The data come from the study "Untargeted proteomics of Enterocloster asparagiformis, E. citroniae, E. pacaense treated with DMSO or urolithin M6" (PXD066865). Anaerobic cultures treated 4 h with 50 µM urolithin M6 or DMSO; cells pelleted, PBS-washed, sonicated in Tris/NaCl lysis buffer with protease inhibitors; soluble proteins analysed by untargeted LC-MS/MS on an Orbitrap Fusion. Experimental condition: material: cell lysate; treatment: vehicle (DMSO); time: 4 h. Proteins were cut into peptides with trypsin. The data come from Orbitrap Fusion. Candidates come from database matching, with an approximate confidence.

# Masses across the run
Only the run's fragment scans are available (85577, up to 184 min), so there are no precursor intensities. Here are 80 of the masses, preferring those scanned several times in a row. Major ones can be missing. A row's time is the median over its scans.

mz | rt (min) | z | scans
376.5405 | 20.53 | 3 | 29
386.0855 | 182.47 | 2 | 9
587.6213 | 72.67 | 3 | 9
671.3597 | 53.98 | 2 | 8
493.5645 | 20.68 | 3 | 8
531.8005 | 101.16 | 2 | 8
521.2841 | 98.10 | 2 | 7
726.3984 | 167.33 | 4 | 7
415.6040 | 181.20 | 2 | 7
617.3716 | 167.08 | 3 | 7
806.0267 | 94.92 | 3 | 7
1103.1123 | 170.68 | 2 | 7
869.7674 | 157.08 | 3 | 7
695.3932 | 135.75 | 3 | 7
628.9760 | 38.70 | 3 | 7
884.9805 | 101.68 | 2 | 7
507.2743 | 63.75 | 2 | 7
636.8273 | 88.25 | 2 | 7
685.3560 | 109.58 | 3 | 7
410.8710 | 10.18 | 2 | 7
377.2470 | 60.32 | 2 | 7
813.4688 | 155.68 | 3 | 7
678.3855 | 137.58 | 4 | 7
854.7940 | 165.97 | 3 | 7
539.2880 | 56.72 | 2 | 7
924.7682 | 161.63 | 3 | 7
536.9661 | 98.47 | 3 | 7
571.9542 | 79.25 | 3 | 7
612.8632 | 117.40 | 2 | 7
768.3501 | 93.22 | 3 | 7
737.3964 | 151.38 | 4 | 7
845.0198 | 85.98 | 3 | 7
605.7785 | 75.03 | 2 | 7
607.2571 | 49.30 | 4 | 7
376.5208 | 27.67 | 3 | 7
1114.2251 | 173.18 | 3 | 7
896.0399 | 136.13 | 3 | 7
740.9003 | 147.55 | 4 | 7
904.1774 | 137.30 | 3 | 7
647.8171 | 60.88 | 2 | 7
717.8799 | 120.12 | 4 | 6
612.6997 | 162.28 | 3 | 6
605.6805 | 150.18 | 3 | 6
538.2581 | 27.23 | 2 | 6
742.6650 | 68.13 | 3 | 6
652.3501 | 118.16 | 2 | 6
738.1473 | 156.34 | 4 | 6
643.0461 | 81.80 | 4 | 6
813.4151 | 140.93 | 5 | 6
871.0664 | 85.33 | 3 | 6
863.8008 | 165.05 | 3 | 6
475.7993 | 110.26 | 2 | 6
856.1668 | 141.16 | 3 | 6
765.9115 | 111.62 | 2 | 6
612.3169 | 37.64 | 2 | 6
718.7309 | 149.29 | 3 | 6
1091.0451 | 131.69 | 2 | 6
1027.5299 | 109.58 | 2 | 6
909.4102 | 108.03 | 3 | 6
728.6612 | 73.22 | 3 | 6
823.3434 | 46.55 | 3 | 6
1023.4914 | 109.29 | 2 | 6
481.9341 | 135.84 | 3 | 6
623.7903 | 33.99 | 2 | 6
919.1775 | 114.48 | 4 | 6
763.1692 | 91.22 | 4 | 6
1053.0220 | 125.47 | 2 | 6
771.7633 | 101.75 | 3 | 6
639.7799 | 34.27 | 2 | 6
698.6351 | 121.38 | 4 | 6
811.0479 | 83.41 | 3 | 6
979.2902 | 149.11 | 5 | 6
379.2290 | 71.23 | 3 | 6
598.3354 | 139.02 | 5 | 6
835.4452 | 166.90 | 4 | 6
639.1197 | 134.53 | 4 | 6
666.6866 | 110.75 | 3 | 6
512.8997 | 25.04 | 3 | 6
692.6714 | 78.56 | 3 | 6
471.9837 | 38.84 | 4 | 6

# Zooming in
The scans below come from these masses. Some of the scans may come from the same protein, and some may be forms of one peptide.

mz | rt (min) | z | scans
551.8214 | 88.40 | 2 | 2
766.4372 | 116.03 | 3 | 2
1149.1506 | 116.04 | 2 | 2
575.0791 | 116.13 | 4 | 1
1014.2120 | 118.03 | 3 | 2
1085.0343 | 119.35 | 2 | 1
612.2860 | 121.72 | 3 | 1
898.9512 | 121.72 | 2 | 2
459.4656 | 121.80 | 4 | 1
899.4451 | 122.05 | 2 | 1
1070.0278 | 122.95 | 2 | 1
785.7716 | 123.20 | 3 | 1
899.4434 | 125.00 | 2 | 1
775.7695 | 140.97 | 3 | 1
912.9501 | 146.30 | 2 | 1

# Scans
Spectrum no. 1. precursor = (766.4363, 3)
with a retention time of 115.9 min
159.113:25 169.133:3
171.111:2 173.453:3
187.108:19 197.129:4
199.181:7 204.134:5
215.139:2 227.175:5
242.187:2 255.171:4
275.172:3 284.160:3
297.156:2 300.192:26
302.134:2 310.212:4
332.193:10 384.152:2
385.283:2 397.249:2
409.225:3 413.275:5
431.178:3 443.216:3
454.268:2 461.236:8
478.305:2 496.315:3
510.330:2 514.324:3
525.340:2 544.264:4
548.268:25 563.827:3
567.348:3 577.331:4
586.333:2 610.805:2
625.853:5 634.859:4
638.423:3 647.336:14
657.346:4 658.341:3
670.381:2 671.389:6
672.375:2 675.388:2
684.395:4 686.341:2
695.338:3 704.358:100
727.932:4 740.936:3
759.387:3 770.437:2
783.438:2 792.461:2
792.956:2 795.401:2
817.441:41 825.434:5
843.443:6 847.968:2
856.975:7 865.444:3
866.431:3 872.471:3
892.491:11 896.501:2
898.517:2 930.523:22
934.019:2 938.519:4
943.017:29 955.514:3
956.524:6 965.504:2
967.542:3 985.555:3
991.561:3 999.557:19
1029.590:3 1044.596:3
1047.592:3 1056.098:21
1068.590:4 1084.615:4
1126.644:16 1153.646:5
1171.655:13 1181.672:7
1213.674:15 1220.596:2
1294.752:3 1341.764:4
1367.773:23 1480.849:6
Matched peaks: 704.358 is y8; 817.441 is y9; 943.017 is y19^2; 300.192 is b3; 548.268 is y6; 159.113 is a2; 1367.773 is b13; 930.523 is y10; 1056.098 is y21^2; 187.108 is b2; 999.557 is y20^2; 1126.644 is y12; 1213.674 is y13; 647.336 is y7; 1171.655 is b11; 892.491 is y18^2; 332.193 is y4; 461.236 is y5; 199.181 is internal LL-CO; 856.975 is y17^2; 843.443 is b8; 1480.849 is b14; 956.524 is b9; 671.389 is y14^2; 1153.646 is b11-H2O; 413.275 is b4; 204.134 is y2; 625.853 is b12-H2O^2; 825.434 is b8-H2O; 227.175 is internal LL; 310.212 is internal PVI; 1341.764 is y14; 577.331 is b11-H2O^2; 727.932 is y15^2; 197.129 is internal PV; 684.395 is b13^2; 634.859 is b12^2; 1084.615 is b10; 938.519 is b9-H2O; 169.133 is internal PV-CO; 563.827 is y12^2; 275.172 is y3; 514.324 is b5; 409.225 is y9^2; 1029.590 is y11; 284.160 is internal SPV; 567.348 is b6-H2O; 431.178 is internal TAEE; 496.315 is b5-H2O; 443.216 is internal AEEL; 740.936 is b14^2; 1047.592 is b21^2; 586.333 is b11^2; 675.388 is b13-H2O^2; 792.956 is y16^2 isotope; 686.341 is y8-H2O; 242.187 is internal LK; 934.019 is y19-H2O^2; 385.283 is a4; 792.461 is y16^2; 171.111 is internal LG; 783.438 is y16-H2O^2; 302.134 is internal TAE; 847.968 is y17-H2O^2; 215.139 is internal LT
Top candidate: SVLLTAEELKSPVILGVSEGAGK, probability 0.99
Source protein: Class II fructose-1,6-bisphosphate aldolase (fba, A0A3E2VSQ5, Enterocloster citroniae)

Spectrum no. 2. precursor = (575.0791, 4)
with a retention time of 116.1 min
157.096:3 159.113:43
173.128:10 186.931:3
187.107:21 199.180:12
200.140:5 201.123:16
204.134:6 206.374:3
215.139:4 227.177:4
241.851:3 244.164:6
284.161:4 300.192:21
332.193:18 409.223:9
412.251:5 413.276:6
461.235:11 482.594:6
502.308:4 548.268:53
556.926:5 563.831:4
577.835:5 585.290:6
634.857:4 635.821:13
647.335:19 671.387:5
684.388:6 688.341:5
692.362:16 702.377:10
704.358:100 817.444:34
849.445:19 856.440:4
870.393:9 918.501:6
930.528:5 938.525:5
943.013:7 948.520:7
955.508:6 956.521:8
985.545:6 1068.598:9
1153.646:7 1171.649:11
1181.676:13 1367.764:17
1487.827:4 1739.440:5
The same neutral mass as scan 1, at another charge and at about the same time. Recurring here: scan 1's y7, y8, y9, y9^2, y10, y12^2, y14^2 and y19^2.
Matched peaks: 704.358 is y8; 548.268 is y6; 159.113 is a2; 817.444 is y9; 300.192 is b3; 187.107 is b2; 647.335 is y7; 332.193 is y4; 1367.764 is b13; 199.180 is internal LL-CO; 1171.649 is b11; 461.235 is y5; 409.223 is y9^2; 956.521 is b9; 1153.646 is b11-H2O; 943.013 is y19^2; 684.388 is b13^2; 204.134 is y2; 413.276 is b4; 938.525 is b9-H2O; 930.528 is y10; 671.387 is y14^2; 634.857 is b12^2; 227.177 is internal LL; 563.831 is y12^2; 284.161 is internal SPV; 215.139 is internal LT; 157.096 is internal GV
Top candidate: SVLLTAEELKSPVILGVSEGAGK, probability 0.99
Source protein: Class II fructose-1,6-bisphosphate aldolase (fba, A0A3E2VSQ5, Enterocloster citroniae)

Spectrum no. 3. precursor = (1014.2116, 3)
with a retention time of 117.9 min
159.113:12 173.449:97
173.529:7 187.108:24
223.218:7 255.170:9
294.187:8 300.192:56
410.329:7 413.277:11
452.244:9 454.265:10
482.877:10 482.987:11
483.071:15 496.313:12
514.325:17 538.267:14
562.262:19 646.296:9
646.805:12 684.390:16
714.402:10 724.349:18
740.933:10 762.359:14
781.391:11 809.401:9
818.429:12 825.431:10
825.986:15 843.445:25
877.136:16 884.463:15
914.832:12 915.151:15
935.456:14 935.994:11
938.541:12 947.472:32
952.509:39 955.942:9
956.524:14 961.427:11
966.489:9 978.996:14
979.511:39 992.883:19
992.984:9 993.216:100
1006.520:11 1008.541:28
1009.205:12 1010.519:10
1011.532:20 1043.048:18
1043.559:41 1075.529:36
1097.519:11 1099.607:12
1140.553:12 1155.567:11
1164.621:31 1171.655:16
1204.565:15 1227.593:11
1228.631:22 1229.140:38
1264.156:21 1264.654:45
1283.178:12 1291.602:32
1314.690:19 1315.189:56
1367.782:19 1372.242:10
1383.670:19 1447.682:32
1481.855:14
Against scan 2, this peptide measures about 743.33 Da heavier. Shared peaks include that scan's b2, b3, b4, b9, b11, b13 and b13^2. Shifted by that mass: that scan's y2 to 947.472 (y8 here), y4 to 1075.529 (y10 here), y5 to 1204.565 (y11 here), y6 to 1291.602 (y12 here), y8 to 1447.682 (y14 here).
Matched peaks: 300.192 is b3; 1315.189 is y25^2 isotope; 1264.654 is y24^2 isotope; 1043.559 is y20^2 isotope; 1229.140 is y23^2 isotope; 1075.529 is y10; 1291.602 is y12; 947.472 is y8; 1447.682 is y14; 1008.541 is precursor-NH3^3; 843.445 is b8; 187.108 is b2; 1228.631 is y23^2; 1264.156 is y24^2; 1367.782 is b13; 992.883 is precursor-CH4SO^3; 1314.690 is y25^2; 724.349 is y14^2; 1043.048 is y20^2; 514.325 is b5; 684.390 is b13^2; 1171.655 is b11; 1204.565 is y11; 825.986 is b16^2; 978.996 is y19^2; 762.359 is y6; 956.524 is b9; 538.267 is y10^2; 1099.607 is y21^2; 496.313 is b5-H2O; 159.113 is a2; 413.277 is b4; 1227.593 is y12-CH4SO; 825.431 is b8-H2O; 714.402 is b7; 740.933 is b14^2; 452.244 is y4; 646.296 is y12^2; 294.187 is y2
Top candidate: SVLLTAEELKSPVILGVSEGAGKYM[Oxidation]TGFK, probability 0.99
Source protein: Class II fructose-1,6-bisphosphate aldolase (fba, A0A3E2VSQ5, Enterocloster citroniae)

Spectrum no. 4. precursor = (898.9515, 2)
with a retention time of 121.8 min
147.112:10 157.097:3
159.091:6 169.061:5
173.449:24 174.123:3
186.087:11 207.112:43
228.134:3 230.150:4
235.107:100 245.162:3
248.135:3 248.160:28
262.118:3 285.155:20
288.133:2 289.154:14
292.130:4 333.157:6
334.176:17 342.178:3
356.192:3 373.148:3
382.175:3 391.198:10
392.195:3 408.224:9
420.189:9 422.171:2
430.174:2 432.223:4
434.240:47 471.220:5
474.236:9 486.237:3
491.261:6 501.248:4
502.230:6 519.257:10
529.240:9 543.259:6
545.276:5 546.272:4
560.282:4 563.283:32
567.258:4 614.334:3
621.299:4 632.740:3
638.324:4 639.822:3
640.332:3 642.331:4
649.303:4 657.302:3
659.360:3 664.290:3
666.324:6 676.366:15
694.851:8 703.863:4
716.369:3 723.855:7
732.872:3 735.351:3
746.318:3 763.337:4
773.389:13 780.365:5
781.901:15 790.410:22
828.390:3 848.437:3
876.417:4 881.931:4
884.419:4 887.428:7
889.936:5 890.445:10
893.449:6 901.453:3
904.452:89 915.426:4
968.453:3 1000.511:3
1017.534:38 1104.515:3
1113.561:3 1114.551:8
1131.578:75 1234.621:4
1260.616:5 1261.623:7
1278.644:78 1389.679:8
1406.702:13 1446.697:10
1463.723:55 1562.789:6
Matched peaks: 235.107 is b2; 904.452 is y7; 1278.644 is y10; 1131.578 is y9; 1463.723 is y12; 434.240 is y3; 207.112 is a2; 1017.534 is y8; 563.283 is y4; 248.160 is y2; 790.410 is y6; 285.155 is internal VGQ; 334.176 is b3; 676.366 is y5; 781.901 is y13^2; 1406.702 is y11; 773.389 is y6-NH3; 186.087 is internal GQ; 1446.697 is y12-NH3; 519.257 is b5; 391.198 is b4; 147.112 is y1; 890.445 is precursor-NH3^2; 694.851 is y11-H2O^2; 1114.551 is y9-NH3; 1389.679 is y11-NH3; 887.428 is y7-NH3; 1261.623 is y10-NH3; 723.855 is y12-NH3^2; 159.091 is immonium W; 502.230 is b5-NH3; 333.157 is internal GQF; 893.449 is b8; 666.324 is b6; 543.259 is internal NLEW; 491.261 is a5; 1562.789 is y13; 545.276 is y4-H2O; 889.936 is precursor-H2O^2; 471.220 is internal NNLE; 780.365 is b7; 501.248 is b5-H2O; 1234.621 is b11; 876.417 is b8-NH3; 649.303 is b6-NH3; 763.337 is b7-NH3; 230.150 is y2-H2O; 638.324 is a6; 703.863 is y11^2; 432.223 is internal VGQF; 356.192 is internal AVGQ; 1000.511 is y8-NH3; 262.118 is internal FN; 1113.561 is y9-H2O; 1104.515 is b10-NH3; 157.097 is internal VG; 228.134 is internal NI; 639.822 is y10^2; 342.178 is internal NIN; 288.133 is internal WT
Top candidate: YAVGQFNINNLEWTK, probability 0.99
Source protein: Class II fructose-1,6-bisphosphate aldolase (fba, A0A3E2VSQ5, Enterocloster citroniae)

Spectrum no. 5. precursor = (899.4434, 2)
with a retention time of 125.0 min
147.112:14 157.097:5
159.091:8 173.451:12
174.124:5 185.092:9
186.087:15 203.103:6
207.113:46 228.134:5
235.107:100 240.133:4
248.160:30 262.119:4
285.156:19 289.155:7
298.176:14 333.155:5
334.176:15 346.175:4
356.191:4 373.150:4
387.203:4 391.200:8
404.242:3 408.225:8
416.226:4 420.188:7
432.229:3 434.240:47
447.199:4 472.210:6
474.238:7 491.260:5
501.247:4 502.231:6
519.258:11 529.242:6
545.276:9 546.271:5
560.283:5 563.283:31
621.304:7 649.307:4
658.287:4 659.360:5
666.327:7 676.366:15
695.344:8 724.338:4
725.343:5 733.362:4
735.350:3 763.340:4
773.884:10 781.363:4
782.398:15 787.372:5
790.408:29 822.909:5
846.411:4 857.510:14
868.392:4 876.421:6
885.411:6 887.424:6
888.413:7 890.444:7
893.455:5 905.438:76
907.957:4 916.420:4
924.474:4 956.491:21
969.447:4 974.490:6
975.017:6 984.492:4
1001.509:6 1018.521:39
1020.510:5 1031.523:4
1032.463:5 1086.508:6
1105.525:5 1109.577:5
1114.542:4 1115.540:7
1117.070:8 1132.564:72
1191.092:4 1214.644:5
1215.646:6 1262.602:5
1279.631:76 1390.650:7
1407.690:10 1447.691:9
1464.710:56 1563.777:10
Against scan 4, the neutral mass is about 0.98 Da heavier. Recurring here: that scan's b6, b8, y1, y2, y3, y4, y5 and y6. Moved by the same mass: scan 4's y7 to 905.438, y8 to 1018.521, y9 to 1132.564, y10 to 1279.631, y11 to 1407.690.
Matched peaks: 235.107 is b2; 1279.631 is y10; 905.438 is y7; 1132.564 is y9; 1464.710 is y12; 434.240 is y3; 207.113 is a2; 1018.521 is y8; 563.283 is y4; 248.160 is y2; 790.408 is y6; 285.156 is internal VGQ; 334.176 is b3; 186.087 is internal GQ; 676.366 is y5; 782.398 is y13^2; 147.112 is y1; 519.258 is b5; 773.884 is y13-NH3^2; 1407.690 is y11; 1563.777 is y13; 1447.691 is y12-NH3; 545.276 is y4-H2O; 159.091 is immonium W; 391.200 is b4; 695.344 is y11-H2O^2; 1115.540 is y9-NH3; 1390.650 is y11-NH3; 888.413 is y7-NH3; 666.327 is b6; 890.444 is precursor-H2O^2; 502.231 is b5-NH3; 887.424 is y7-H2O; 876.421 is b8-NH3; 333.155 is internal GQF; 228.134 is internal NI; 893.455 is b8; 1262.602 is y10-NH3; 491.260 is a5; 157.097 is internal VG; 724.338 is y12-NH3^2; 501.247 is b5-H2O; 763.340 is b7-NH3; 356.191 is internal AVGQ; 262.119 is internal FN; 1114.542 is y9-H2O; 447.199 is internal GQFN; 416.226 is y3-H2O
Top candidate: YAVGQFNIN[Deamidated]NLEWTK, probability 0.95
Source protein: Class II fructose-1,6-bisphosphate aldolase (fba, A0A3E2VSQ5, Enterocloster citroniae)

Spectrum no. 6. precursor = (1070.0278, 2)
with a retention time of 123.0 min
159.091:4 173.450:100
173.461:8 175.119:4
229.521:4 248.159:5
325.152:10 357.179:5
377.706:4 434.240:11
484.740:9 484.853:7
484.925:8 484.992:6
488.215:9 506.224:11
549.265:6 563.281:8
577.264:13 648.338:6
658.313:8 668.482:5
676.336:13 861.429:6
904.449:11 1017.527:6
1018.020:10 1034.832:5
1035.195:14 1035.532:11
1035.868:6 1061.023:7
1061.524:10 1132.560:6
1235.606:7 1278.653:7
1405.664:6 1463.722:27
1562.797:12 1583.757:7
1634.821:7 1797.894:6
Relative to scan 4, the neutral mass is about 342.15 Da heavier. Shared peaks include scan 4's y2, y3, y4, y7, y8, y10, y12 and y13. Shifted by that mass: scan 4's b2 to 577.264 (b5 here), b3 to 676.336 (b6 here), b8 to 1235.606 (b11 here).
Matched peaks: 1463.722 is y12; 676.336 is b6; 577.264 is b5; 1562.797 is y13; 904.449 is y7; 434.240 is y3; 506.224 is b4; 325.152 is b3-H2O; 1061.524 is precursor-NH3^2; 488.215 is b4-H2O; 658.313 is b6-H2O; 563.281 is y4; 1278.653 is y10; 1235.606 is b11; 1061.023 is precursor-H2O^2; 1017.527 is y8; 648.338 is a6; 549.265 is a5; 248.159 is y2; 357.179 is internal NLE; 159.091 is immonium W
Top candidate: [Formyl]-EGKYAVGQFNINNLEWTK, probability 0.85; alternatively other, probability 0.15
Source protein: Class II fructose-1,6-bisphosphate aldolase (fba, A0A3E2VSQ5, Enterocloster citroniae)

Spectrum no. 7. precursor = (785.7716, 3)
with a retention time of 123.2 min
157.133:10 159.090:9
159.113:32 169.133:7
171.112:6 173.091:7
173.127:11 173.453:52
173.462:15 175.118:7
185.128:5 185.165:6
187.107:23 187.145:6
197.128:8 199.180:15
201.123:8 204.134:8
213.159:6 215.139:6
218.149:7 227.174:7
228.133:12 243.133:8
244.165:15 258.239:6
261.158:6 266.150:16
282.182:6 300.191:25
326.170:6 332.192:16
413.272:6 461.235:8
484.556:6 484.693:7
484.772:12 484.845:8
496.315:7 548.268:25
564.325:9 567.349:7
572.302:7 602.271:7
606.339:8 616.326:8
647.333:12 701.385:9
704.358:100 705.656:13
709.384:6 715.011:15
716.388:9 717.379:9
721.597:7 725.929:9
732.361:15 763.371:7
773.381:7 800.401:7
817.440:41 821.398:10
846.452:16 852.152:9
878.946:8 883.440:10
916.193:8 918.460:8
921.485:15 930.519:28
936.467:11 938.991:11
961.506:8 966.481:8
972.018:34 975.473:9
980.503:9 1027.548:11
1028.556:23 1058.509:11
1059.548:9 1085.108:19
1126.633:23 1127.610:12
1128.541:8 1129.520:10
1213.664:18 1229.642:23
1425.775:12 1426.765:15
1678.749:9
Against scan 2, this peptide measures about 58.01 Da heavier. Shared peaks include scan 2's y2, y4, y5, y6, y7, y8, y9 and y10. Moved by the same mass, divided by the ion's charge: scan 2's b11 to 1229.642, b13 to 1425.775, y19^2 to 972.018.
Matched peaks: 704.358 is y8; 817.440 is y9; 972.018 is y19^2; 159.113 is a2; 930.519 is y10; 548.268 is y6; 300.191 is b3; 187.107 is b2; 1028.556 is y20^2; 1126.633 is y12; 1229.642 is b11; 1085.108 is y21^2; 1213.664 is y13; 332.192 is y4; 921.485 is y18^2; 199.180 is internal LL-CO; 647.333 is y7; 1425.775 is b13; 197.128 is internal PV; 243.133 is internal EL; 204.134 is y2; 606.339 is b11-H2O^2; 461.235 is y5; 169.133 is internal PV-CO; 173.091 is internal TA; 567.349 is b6-H2O; 496.315 is b5-H2O; 800.401 is y9-NH3; 227.174 is internal LL; 413.272 is b4; 187.145 is internal LT-CO; 171.112 is internal LG; 185.165 is internal VL-CO; 215.139 is internal LT; 282.182 is b3-H2O; 213.159 is internal VL
Top candidate: SVLLTAEELK[Carboxymethyl]SPVILGVSEGAGK, probability 0.65; alternatively other, probability 0.35
Source protein: Class II fructose-1,6-bisphosphate aldolase (fba, A0A3E2VSQ5, Enterocloster citroniae), if the peptide is right

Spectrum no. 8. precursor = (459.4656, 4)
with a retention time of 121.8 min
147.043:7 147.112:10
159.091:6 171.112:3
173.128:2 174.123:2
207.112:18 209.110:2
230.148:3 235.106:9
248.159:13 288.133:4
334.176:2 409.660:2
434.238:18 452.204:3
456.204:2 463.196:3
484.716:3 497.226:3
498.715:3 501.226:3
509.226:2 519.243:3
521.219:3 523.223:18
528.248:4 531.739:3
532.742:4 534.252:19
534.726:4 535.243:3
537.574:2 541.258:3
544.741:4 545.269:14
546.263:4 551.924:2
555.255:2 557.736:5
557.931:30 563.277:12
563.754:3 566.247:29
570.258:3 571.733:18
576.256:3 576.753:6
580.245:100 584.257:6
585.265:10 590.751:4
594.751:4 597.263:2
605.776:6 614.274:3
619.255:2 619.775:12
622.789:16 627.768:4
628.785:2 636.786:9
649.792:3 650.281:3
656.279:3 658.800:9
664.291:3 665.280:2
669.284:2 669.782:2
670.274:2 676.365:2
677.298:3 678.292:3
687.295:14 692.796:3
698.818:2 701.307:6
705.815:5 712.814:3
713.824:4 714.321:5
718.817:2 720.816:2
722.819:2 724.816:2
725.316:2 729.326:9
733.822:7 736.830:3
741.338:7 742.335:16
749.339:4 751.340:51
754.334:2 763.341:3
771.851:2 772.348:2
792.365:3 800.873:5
Matched peaks: no assignments
Top candidate: unidentified

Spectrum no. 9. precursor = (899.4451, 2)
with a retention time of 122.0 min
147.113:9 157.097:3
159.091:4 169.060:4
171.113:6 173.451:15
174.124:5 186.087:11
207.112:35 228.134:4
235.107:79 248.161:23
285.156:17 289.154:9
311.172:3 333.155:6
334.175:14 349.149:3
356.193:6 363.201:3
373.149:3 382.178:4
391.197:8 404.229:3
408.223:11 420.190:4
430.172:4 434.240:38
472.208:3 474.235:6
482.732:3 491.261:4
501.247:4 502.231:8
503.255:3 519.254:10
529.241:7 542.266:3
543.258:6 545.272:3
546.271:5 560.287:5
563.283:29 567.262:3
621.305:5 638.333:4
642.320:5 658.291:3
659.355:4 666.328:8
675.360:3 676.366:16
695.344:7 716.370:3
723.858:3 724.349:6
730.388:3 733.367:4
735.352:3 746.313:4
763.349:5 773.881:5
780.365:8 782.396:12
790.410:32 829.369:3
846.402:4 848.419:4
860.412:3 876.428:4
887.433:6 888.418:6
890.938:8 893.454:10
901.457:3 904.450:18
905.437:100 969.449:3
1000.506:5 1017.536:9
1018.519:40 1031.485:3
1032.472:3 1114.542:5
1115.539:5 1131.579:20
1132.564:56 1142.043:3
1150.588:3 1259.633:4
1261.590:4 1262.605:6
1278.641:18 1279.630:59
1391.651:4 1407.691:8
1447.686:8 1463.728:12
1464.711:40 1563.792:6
Same precursor as scan 5, but 3 min earlier. Shared peaks include that scan's y7, y8, y9, y10, y11, y12, y13 and y13^2.
Matched peaks: 905.437 is y7; 235.107 is b2; 1279.630 is y10; 1132.564 is y9; 1464.711 is y12; 1018.519 is y8; 434.240 is y3; 207.112 is a2; 790.410 is y6; 563.283 is y4; 248.161 is y2; 285.156 is internal VGQ; 676.366 is y5; 334.175 is b3; 782.396 is y13^2; 186.087 is internal GQ; 519.254 is b5; 893.454 is b8; 147.113 is y1; 666.328 is b6; 1407.691 is y11; 890.938 is precursor-NH3^2; 391.197 is b4; 1447.686 is y12-NH3; 780.365 is b7; 502.231 is b5-NH3; 695.344 is y11-H2O^2; 724.349 is y12-NH3^2; 887.433 is y7-H2O; 543.258 is internal NLEW; 356.193 is internal AVGQ; 1563.792 is y13; 1262.605 is y10-NH3; 333.155 is internal GQF; 171.113 is internal AV; 888.418 is y7-NH3; 1115.539 is y9-NH3; 1000.506 is y8-H2O; 773.881 is y13-NH3^2; 763.349 is b7-NH3; 1114.542 is y9-H2O; 876.428 is b8-NH3; 491.261 is a5; 228.134 is internal NI; 159.091 is immonium W; 638.333 is a6; 501.247 is b5-H2O; 545.272 is y4-H2O; 723.858 is y12-H2O^2; 363.201 is a4; 157.097 is internal VG
Top candidate: YAVGQFNIN[Deamidated]NLEWTK, probability 0.95
Source protein: Class II fructose-1,6-bisphosphate aldolase (fba, A0A3E2VSQ5, Enterocloster citroniae)

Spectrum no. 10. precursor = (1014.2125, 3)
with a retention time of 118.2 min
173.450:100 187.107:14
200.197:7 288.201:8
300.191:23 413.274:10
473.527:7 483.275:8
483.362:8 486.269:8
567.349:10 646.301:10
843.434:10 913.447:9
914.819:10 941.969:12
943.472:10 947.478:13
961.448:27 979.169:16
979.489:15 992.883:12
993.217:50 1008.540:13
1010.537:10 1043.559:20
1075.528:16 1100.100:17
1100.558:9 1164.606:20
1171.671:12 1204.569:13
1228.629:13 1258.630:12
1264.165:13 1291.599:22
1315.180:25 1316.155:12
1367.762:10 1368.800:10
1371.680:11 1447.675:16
The same precursor as scan 3 and at about the same time. Recurring here: that scan's y8, y10, y11, y12, y12^2, y14, y23^2 and y24^2.
Matched peaks: 300.191 is b3; 1291.599 is y12; 1075.528 is y10; 1447.675 is y14; 187.107 is b2; 1008.540 is precursor-NH3^3; 947.478 is y8; 1204.569 is y11; 1228.629 is y23^2; 1264.165 is y24^2; 1171.671 is b11; 992.883 is precursor-CH4SO^3; 567.349 is b6-H2O; 646.301 is y12^2; 413.274 is b4; 843.434 is b8; 1367.762 is b13
Top candidate: SVLLTAEELKSPVILGVSEGAGKYM[Oxidation]TGFK, probability 0.90
Source protein: Class II fructose-1,6-bisphosphate aldolase (fba, A0A3E2VSQ5, Enterocloster citroniae)

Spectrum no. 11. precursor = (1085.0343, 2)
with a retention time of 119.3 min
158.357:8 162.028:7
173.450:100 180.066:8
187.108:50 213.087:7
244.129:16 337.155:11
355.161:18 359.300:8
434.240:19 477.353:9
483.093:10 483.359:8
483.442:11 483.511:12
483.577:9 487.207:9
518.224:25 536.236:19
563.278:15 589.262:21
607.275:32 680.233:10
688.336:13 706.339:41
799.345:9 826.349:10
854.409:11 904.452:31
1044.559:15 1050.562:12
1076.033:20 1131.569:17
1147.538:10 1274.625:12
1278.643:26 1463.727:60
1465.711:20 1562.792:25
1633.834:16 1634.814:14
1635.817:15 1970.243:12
Matched peaks: 1463.727 is y12; 706.339 is b6; 607.275 is b5; 904.452 is y7; 1278.643 is y10; 518.224 is b4-H2O; 1562.792 is y13; 589.262 is b5-H2O; 1076.033 is precursor-H2O^2; 536.236 is b4; 434.240 is y3; 355.161 is b3-H2O; 1131.569 is y9; 244.129 is internal GK[Carboxymethyl]; 1633.834 is y14; 563.278 is y4; 688.336 is b6-H2O
Top candidate: EGK[Carboxymethyl]YAVGQFNINNLEWTK, probability 0.40; alternatively other, probability 0.60
Source protein: Class II fructose-1,6-bisphosphate aldolase (fba, A0A3E2VSQ5, Enterocloster citroniae), if the peptide is right

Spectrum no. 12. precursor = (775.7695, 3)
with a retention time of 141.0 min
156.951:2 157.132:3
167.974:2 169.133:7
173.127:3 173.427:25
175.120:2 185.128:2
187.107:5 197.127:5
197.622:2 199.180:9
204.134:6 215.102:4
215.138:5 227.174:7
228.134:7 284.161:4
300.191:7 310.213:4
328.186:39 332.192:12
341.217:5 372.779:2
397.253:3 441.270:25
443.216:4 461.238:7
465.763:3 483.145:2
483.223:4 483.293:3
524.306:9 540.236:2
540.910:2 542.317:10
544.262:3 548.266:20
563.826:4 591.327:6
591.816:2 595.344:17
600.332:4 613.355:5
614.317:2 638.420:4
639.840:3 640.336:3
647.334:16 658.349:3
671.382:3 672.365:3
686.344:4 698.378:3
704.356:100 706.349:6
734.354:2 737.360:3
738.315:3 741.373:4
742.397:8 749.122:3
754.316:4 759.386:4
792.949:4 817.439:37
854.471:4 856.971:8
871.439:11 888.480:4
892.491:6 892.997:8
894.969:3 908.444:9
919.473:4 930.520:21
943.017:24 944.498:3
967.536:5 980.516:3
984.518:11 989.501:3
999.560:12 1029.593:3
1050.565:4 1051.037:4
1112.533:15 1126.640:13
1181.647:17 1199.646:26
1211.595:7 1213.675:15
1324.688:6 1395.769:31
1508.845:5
Against scan 2, this peptide measures about 28.00 Da heavier. Shared peaks include that scan's y6, y7, y8, y9, y10, y12^2, y14^2 and y19^2. Shifted by that mass: scan 2's b2 to 215.102, b3 to 328.186, b4 to 441.270, b9 to 984.518, b11 to 1199.646.
Matched peaks: 704.356 is y8; 328.186 is b3; 817.439 is y9; 1395.769 is b13; 1199.646 is b11; 441.270 is b4; 943.017 is y19^2; 930.520 is y10; 548.266 is y6; 595.344 is b6-H2O; 1181.647 is b11-H2O; 647.334 is y7; 1213.675 is y13; 1126.640 is y12; 999.560 is y20^2; 332.192 is y4; 871.439 is b8; 984.518 is b9; 542.317 is b5; 524.306 is b5-H2O; 199.180 is internal LL-CO; 742.397 is b7; 892.997 is y18^2 isotope; 856.971 is y17^2; 227.174 is internal LL; 300.191 is a3; 461.238 is y5; 169.133 is internal PV-CO; 591.327 is b11-H2O^2; 204.134 is y2; 892.491 is y18^2; 197.127 is internal PV; 187.107 is a2; 1508.845 is b14; 613.355 is b6; 215.138 is internal LT; 284.161 is internal SPV; 600.332 is b11^2; 686.344 is y8-H2O; 443.216 is internal AEEL; 563.826 is y12^2; 310.213 is internal PVI; 215.102 is b2; 671.382 is y14^2; 1029.593 is y11; 640.336 is b12-NH3^2; 465.763 is y10^2; 591.816 is b11-NH3^2
Top candidate: [Formyl]-SVLLTAEELKSPVILGVSEGAGK, probability 0.80; alternatively S[Formyl]VLLTAEELKSPVILGVSEGAGK, probability 0.10
Source protein: Class II fructose-1,6-bisphosphate aldolase (fba, A0A3E2VSQ5, Enterocloster citroniae)

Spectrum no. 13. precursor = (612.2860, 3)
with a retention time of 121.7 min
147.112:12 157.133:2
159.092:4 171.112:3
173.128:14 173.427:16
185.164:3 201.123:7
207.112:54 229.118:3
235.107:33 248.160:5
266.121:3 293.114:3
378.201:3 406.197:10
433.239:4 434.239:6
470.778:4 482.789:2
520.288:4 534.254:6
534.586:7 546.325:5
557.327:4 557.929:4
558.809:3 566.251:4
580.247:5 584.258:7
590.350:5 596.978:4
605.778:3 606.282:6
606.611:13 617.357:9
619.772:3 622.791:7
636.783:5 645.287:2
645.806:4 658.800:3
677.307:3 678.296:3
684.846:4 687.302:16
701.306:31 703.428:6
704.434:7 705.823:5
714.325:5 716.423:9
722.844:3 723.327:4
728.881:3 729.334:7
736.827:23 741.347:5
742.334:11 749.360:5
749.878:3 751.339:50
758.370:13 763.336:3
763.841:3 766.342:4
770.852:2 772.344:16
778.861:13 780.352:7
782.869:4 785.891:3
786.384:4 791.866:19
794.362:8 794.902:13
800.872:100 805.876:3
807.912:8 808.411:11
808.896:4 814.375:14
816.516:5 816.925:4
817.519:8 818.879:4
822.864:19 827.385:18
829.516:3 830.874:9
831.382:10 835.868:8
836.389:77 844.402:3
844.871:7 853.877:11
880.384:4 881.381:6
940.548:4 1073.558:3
Compared with scan 4, the neutral mass is about 37.95 Da heavier. Recurring here: scan 4's b2, y1, y2 and y3. Moved by the same mass, divided by the ion's charge: that scan's y10^2 to 658.800, y13^2 to 800.872.
Matched peaks: 800.872 is y13^2; 836.389 is y14^2; 207.112 is a2; 751.339 is y12^2; 235.107 is b2; 791.866 is y13-H2O^2; 827.385 is y14-H2O^2; 606.611 is precursor-NH3^3; 147.112 is y1; 742.334 is y12-H2O^2; 534.586 is y13^3 isotope; 534.254 is y13^3; 606.282 is precursor-H2O^3; 434.239 is y3; 248.160 is y2; 159.092 is immonium W; 557.929 is y14^3; 171.112 is internal AV; 658.800 is y10^2; 763.336 is b7-NH3
Top candidate: YAVGQFNINNLEWTK with a calcium ion in place of two protons (+37.947 Da) (unlocalised), probability 0.90
Source protein: Class II fructose-1,6-bisphosphate aldolase (fba, A0A3E2VSQ5, Enterocloster citroniae)

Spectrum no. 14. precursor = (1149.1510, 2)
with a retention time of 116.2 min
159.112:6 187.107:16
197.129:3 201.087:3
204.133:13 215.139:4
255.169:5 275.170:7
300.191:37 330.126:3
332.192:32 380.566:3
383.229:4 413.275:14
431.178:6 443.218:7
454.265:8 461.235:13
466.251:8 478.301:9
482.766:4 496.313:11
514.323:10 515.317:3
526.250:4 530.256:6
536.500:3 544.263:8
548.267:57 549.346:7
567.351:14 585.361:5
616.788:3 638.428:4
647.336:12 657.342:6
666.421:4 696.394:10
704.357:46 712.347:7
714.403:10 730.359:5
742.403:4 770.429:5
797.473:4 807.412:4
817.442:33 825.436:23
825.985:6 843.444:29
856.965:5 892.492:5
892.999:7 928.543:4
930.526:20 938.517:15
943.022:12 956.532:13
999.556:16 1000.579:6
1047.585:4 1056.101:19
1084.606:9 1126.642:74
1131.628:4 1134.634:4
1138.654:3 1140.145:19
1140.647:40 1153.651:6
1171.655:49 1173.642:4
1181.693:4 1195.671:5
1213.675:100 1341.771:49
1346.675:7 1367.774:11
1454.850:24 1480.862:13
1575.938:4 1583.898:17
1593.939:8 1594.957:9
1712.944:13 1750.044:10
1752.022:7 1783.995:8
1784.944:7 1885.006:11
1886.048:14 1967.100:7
The same neutral mass as scan 2, at another charge and at about the same time. Recurring here: scan 2's y4, y5, y6, y7, y8, y9, y10 and y19^2.
Matched peaks: 1213.675 is y13; 1126.642 is y12; 548.267 is y6; 1341.771 is y14; 1171.655 is b11; 704.357 is y8; 1140.647 is precursor-NH3^2; 300.191 is b3; 817.442 is y9; 332.192 is y4; 843.444 is b8; 1454.850 is y15; 825.436 is b8-H2O; 930.526 is y10; 1056.101 is y21^2; 1140.145 is precursor-H2O^2; 1583.898 is y16; 999.556 is y20^2; 187.107 is b2; 938.517 is b9-H2O; 413.275 is b4; 567.351 is b6-H2O; 204.133 is y2; 1712.944 is y17; 1480.862 is b14; 461.235 is y5; 956.532 is b9; 943.022 is y19^2; 647.336 is y7; 1367.774 is b13; 496.313 is b5-H2O; 696.394 is b7-H2O; 1750.044 is b17; 714.403 is b7; 514.323 is b5; 1593.939 is b15; 275.170 is y3; 892.999 is y18^2 isotope; 159.112 is a2; 1153.651 is b11-H2O; 431.178 is internal TAEE; 530.256 is y6-H2O; 825.985 is b16^2; 1195.671 is y13-H2O; 892.492 is y18^2; 585.361 is b6; 856.965 is y17^2; 797.473 is b15^2; 1575.938 is b15-H2O; 1047.585 is b21^2; 215.139 is internal LT; 201.087 is internal AE; 197.129 is internal PV
Top candidate: SVLLTAEELKSPVILGVSEGAGK, probability 0.99
Source protein: Class II fructose-1,6-bisphosphate aldolase (fba, A0A3E2VSQ5, Enterocloster citroniae)

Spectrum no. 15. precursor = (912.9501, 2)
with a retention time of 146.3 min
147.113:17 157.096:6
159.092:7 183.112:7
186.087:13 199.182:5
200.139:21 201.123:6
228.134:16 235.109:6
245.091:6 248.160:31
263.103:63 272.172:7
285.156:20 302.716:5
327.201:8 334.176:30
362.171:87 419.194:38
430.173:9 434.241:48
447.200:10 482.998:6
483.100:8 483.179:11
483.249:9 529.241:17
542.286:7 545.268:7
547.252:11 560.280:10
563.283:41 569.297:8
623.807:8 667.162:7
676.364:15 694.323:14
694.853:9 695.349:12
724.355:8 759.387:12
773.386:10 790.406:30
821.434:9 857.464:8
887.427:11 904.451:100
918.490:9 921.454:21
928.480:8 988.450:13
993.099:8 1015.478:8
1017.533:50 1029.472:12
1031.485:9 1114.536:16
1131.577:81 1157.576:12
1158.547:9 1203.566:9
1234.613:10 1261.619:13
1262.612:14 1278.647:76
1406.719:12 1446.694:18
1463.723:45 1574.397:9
Compared with scan 4, the neutral mass is about 28.00 Da heavier. Recurring here: scan 4's y5, y6, y7, y8, y9, y10, y11 and y12. Shifted by that mass: scan 4's b2 to 263.103, b3 to 362.171, b4 to 419.194, b5 to 547.252, b6 to 694.323.
Matched peaks: 904.451 is y7; 362.171 is b3; 1131.577 is y9; 1278.647 is y10; 263.103 is b2; 1017.533 is y8; 434.241 is y3; 1463.723 is y12; 563.283 is y4; 419.194 is b4; 248.160 is y2; 334.176 is a3; 790.406 is y6; 921.454 is b8; 200.139 is internal NI-CO; 285.156 is internal VGQ; 1446.694 is y12-NH3; 529.241 is b5-H2O; 147.113 is y1; 228.134 is internal NI; 1114.536 is y9-NH3; 676.364 is y5; 694.323 is b6; 1262.612 is b11; 186.087 is internal GQ; 1261.619 is y10-NH3; 695.349 is y11-NH3^2; 1406.719 is y11; 887.427 is y7-NH3; 547.252 is b5; 1234.613 is a11; 773.386 is y6-NH3; 447.200 is internal GQFN; 694.853 is y11-H2O^2; 545.268 is y4-H2O; 159.092 is immonium W; 235.109 is a2; 245.091 is b2-H2O; 157.096 is internal VG
Top candidate: [Formyl]-YAVGQFNINNLEWTK, probability 0.85; alternatively other, probability 0.15
Source protein: Class II fructose-1,6-bisphosphate aldolase (fba, A0A3E2VSQ5, Enterocloster citroniae)

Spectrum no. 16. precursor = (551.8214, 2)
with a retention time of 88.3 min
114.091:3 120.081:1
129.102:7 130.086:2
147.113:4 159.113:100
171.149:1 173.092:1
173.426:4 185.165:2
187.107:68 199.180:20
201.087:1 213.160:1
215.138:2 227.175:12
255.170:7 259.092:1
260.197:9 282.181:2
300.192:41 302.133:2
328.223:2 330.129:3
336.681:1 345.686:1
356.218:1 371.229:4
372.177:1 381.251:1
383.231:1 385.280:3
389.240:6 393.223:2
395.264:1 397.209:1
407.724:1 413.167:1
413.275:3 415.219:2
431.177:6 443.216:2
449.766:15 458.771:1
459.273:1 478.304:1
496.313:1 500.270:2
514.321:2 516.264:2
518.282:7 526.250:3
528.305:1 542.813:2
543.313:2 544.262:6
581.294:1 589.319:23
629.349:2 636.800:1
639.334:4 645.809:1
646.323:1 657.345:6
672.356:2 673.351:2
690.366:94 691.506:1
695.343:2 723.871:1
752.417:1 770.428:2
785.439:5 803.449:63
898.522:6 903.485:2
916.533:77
Relative to scan 1, the neutral mass is about 1194.66 Da lighter. Recurring here: scan 1's b2, b3, b4 and b5. Moved by the same mass, divided by the ion's charge: scan 1's y19^2 to 345.686 (y6^2 here), y21^2 to 458.771 (y8^2 here).
Matched peaks: 159.113 is a2; 690.366 is y6; 916.533 is y8; 187.107 is b2; 803.449 is y7; 300.192 is b3; 589.319 is y5; 199.180 is internal LL-CO; 449.766 is y8-H2O^2; 227.175 is internal LL; 260.197 is y2; 129.102 is y1-H2O; 518.282 is y4; 431.177 is internal TAEE; 898.522 is y8-H2O; 389.240 is y3; 785.439 is y7-H2O; 147.113 is y1; 371.229 is y3-H2O; 413.275 is b4; 330.129 is internal AEE; 385.280 is a4; 393.223 is y7-H2O^2; 672.356 is y6-H2O; 328.223 is internal LLT; 185.165 is internal VL-CO; 282.181 is b3-H2O; 302.133 is internal TAE; 514.321 is b5; 130.086 is y1-NH3; 415.219 is internal LTAE; 500.270 is y4-H2O; 215.138 is internal LT; 543.313 is precursor-NH3^2; 542.813 is precursor-H2O^2; 443.216 is internal AEEL; 213.160 is internal VL; 259.092 is internal EE; 496.313 is b5-H2O; 395.264 is b4-H2O; 459.273 is y8^2 isotope; 372.177 is internal EEL; 458.771 is y8^2; 201.087 is internal AE; 345.686 is y6^2; 173.092 is internal TA; 336.681 is y6-H2O^2
Top candidate: SVLLTAEELK, probability 0.99
Source protein: Class II fructose-1,6-bisphosphate aldolase (fba, A0A3E2VSQ5, Enterocloster citroniae)

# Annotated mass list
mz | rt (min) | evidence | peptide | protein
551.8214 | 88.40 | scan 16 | SVLLTAEELK | fba
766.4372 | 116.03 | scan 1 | SVLLTAEELKSPVILGVSEGAGK | fba
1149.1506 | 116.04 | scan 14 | SVLLTAEELKSPVILGVSEGAGK | fba
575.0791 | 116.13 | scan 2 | SVLLTAEELKSPVILGVSEGAGK | fba
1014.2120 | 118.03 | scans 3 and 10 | SVLLTAEELKSPVILGVSEGAGKYM[Oxidation]TGFK | fba
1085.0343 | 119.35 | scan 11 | EGK[Carboxymethyl]YAVGQFNINNLEWTK (only a guess) | fba, if the peptide is right
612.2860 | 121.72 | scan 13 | YAVGQFNINNLEWTK plus a calcium ion in place of two protons (+37.947 Da), site not determined | fba
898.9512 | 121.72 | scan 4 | YAVGQFNINNLEWTK | fba
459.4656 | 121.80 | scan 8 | unknown | -
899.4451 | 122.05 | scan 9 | YAVGQFNIN[Deamidated]NLEWTK | fba
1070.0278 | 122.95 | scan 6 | [Formyl]-EGKYAVGQFNINNLEWTK | fba
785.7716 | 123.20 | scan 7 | SVLLTAEELK[Carboxymethyl]SPVILGVSEGAGK (uncertain) | fba, if the peptide is right
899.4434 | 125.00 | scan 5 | YAVGQFNIN[Deamidated]NLEWTK | fba
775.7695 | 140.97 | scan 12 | [Formyl]-SVLLTAEELKSPVILGVSEGAGK (site uncertain) | fba
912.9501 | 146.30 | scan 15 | [Formyl]-YAVGQFNINNLEWTK | fba

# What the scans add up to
- Scans 1, 2, 3, 4, 5, 6, 9, 10, 12, 13, 14, 15 and 16: 5 peptides of Class II fructose-1,6-bisphosphate aldolase (fba, A0A3E2VSQ5, Enterocloster citroniae). These scans cover residues 14-60 of its 287 residues. Scans 7 and 11 may belong here too.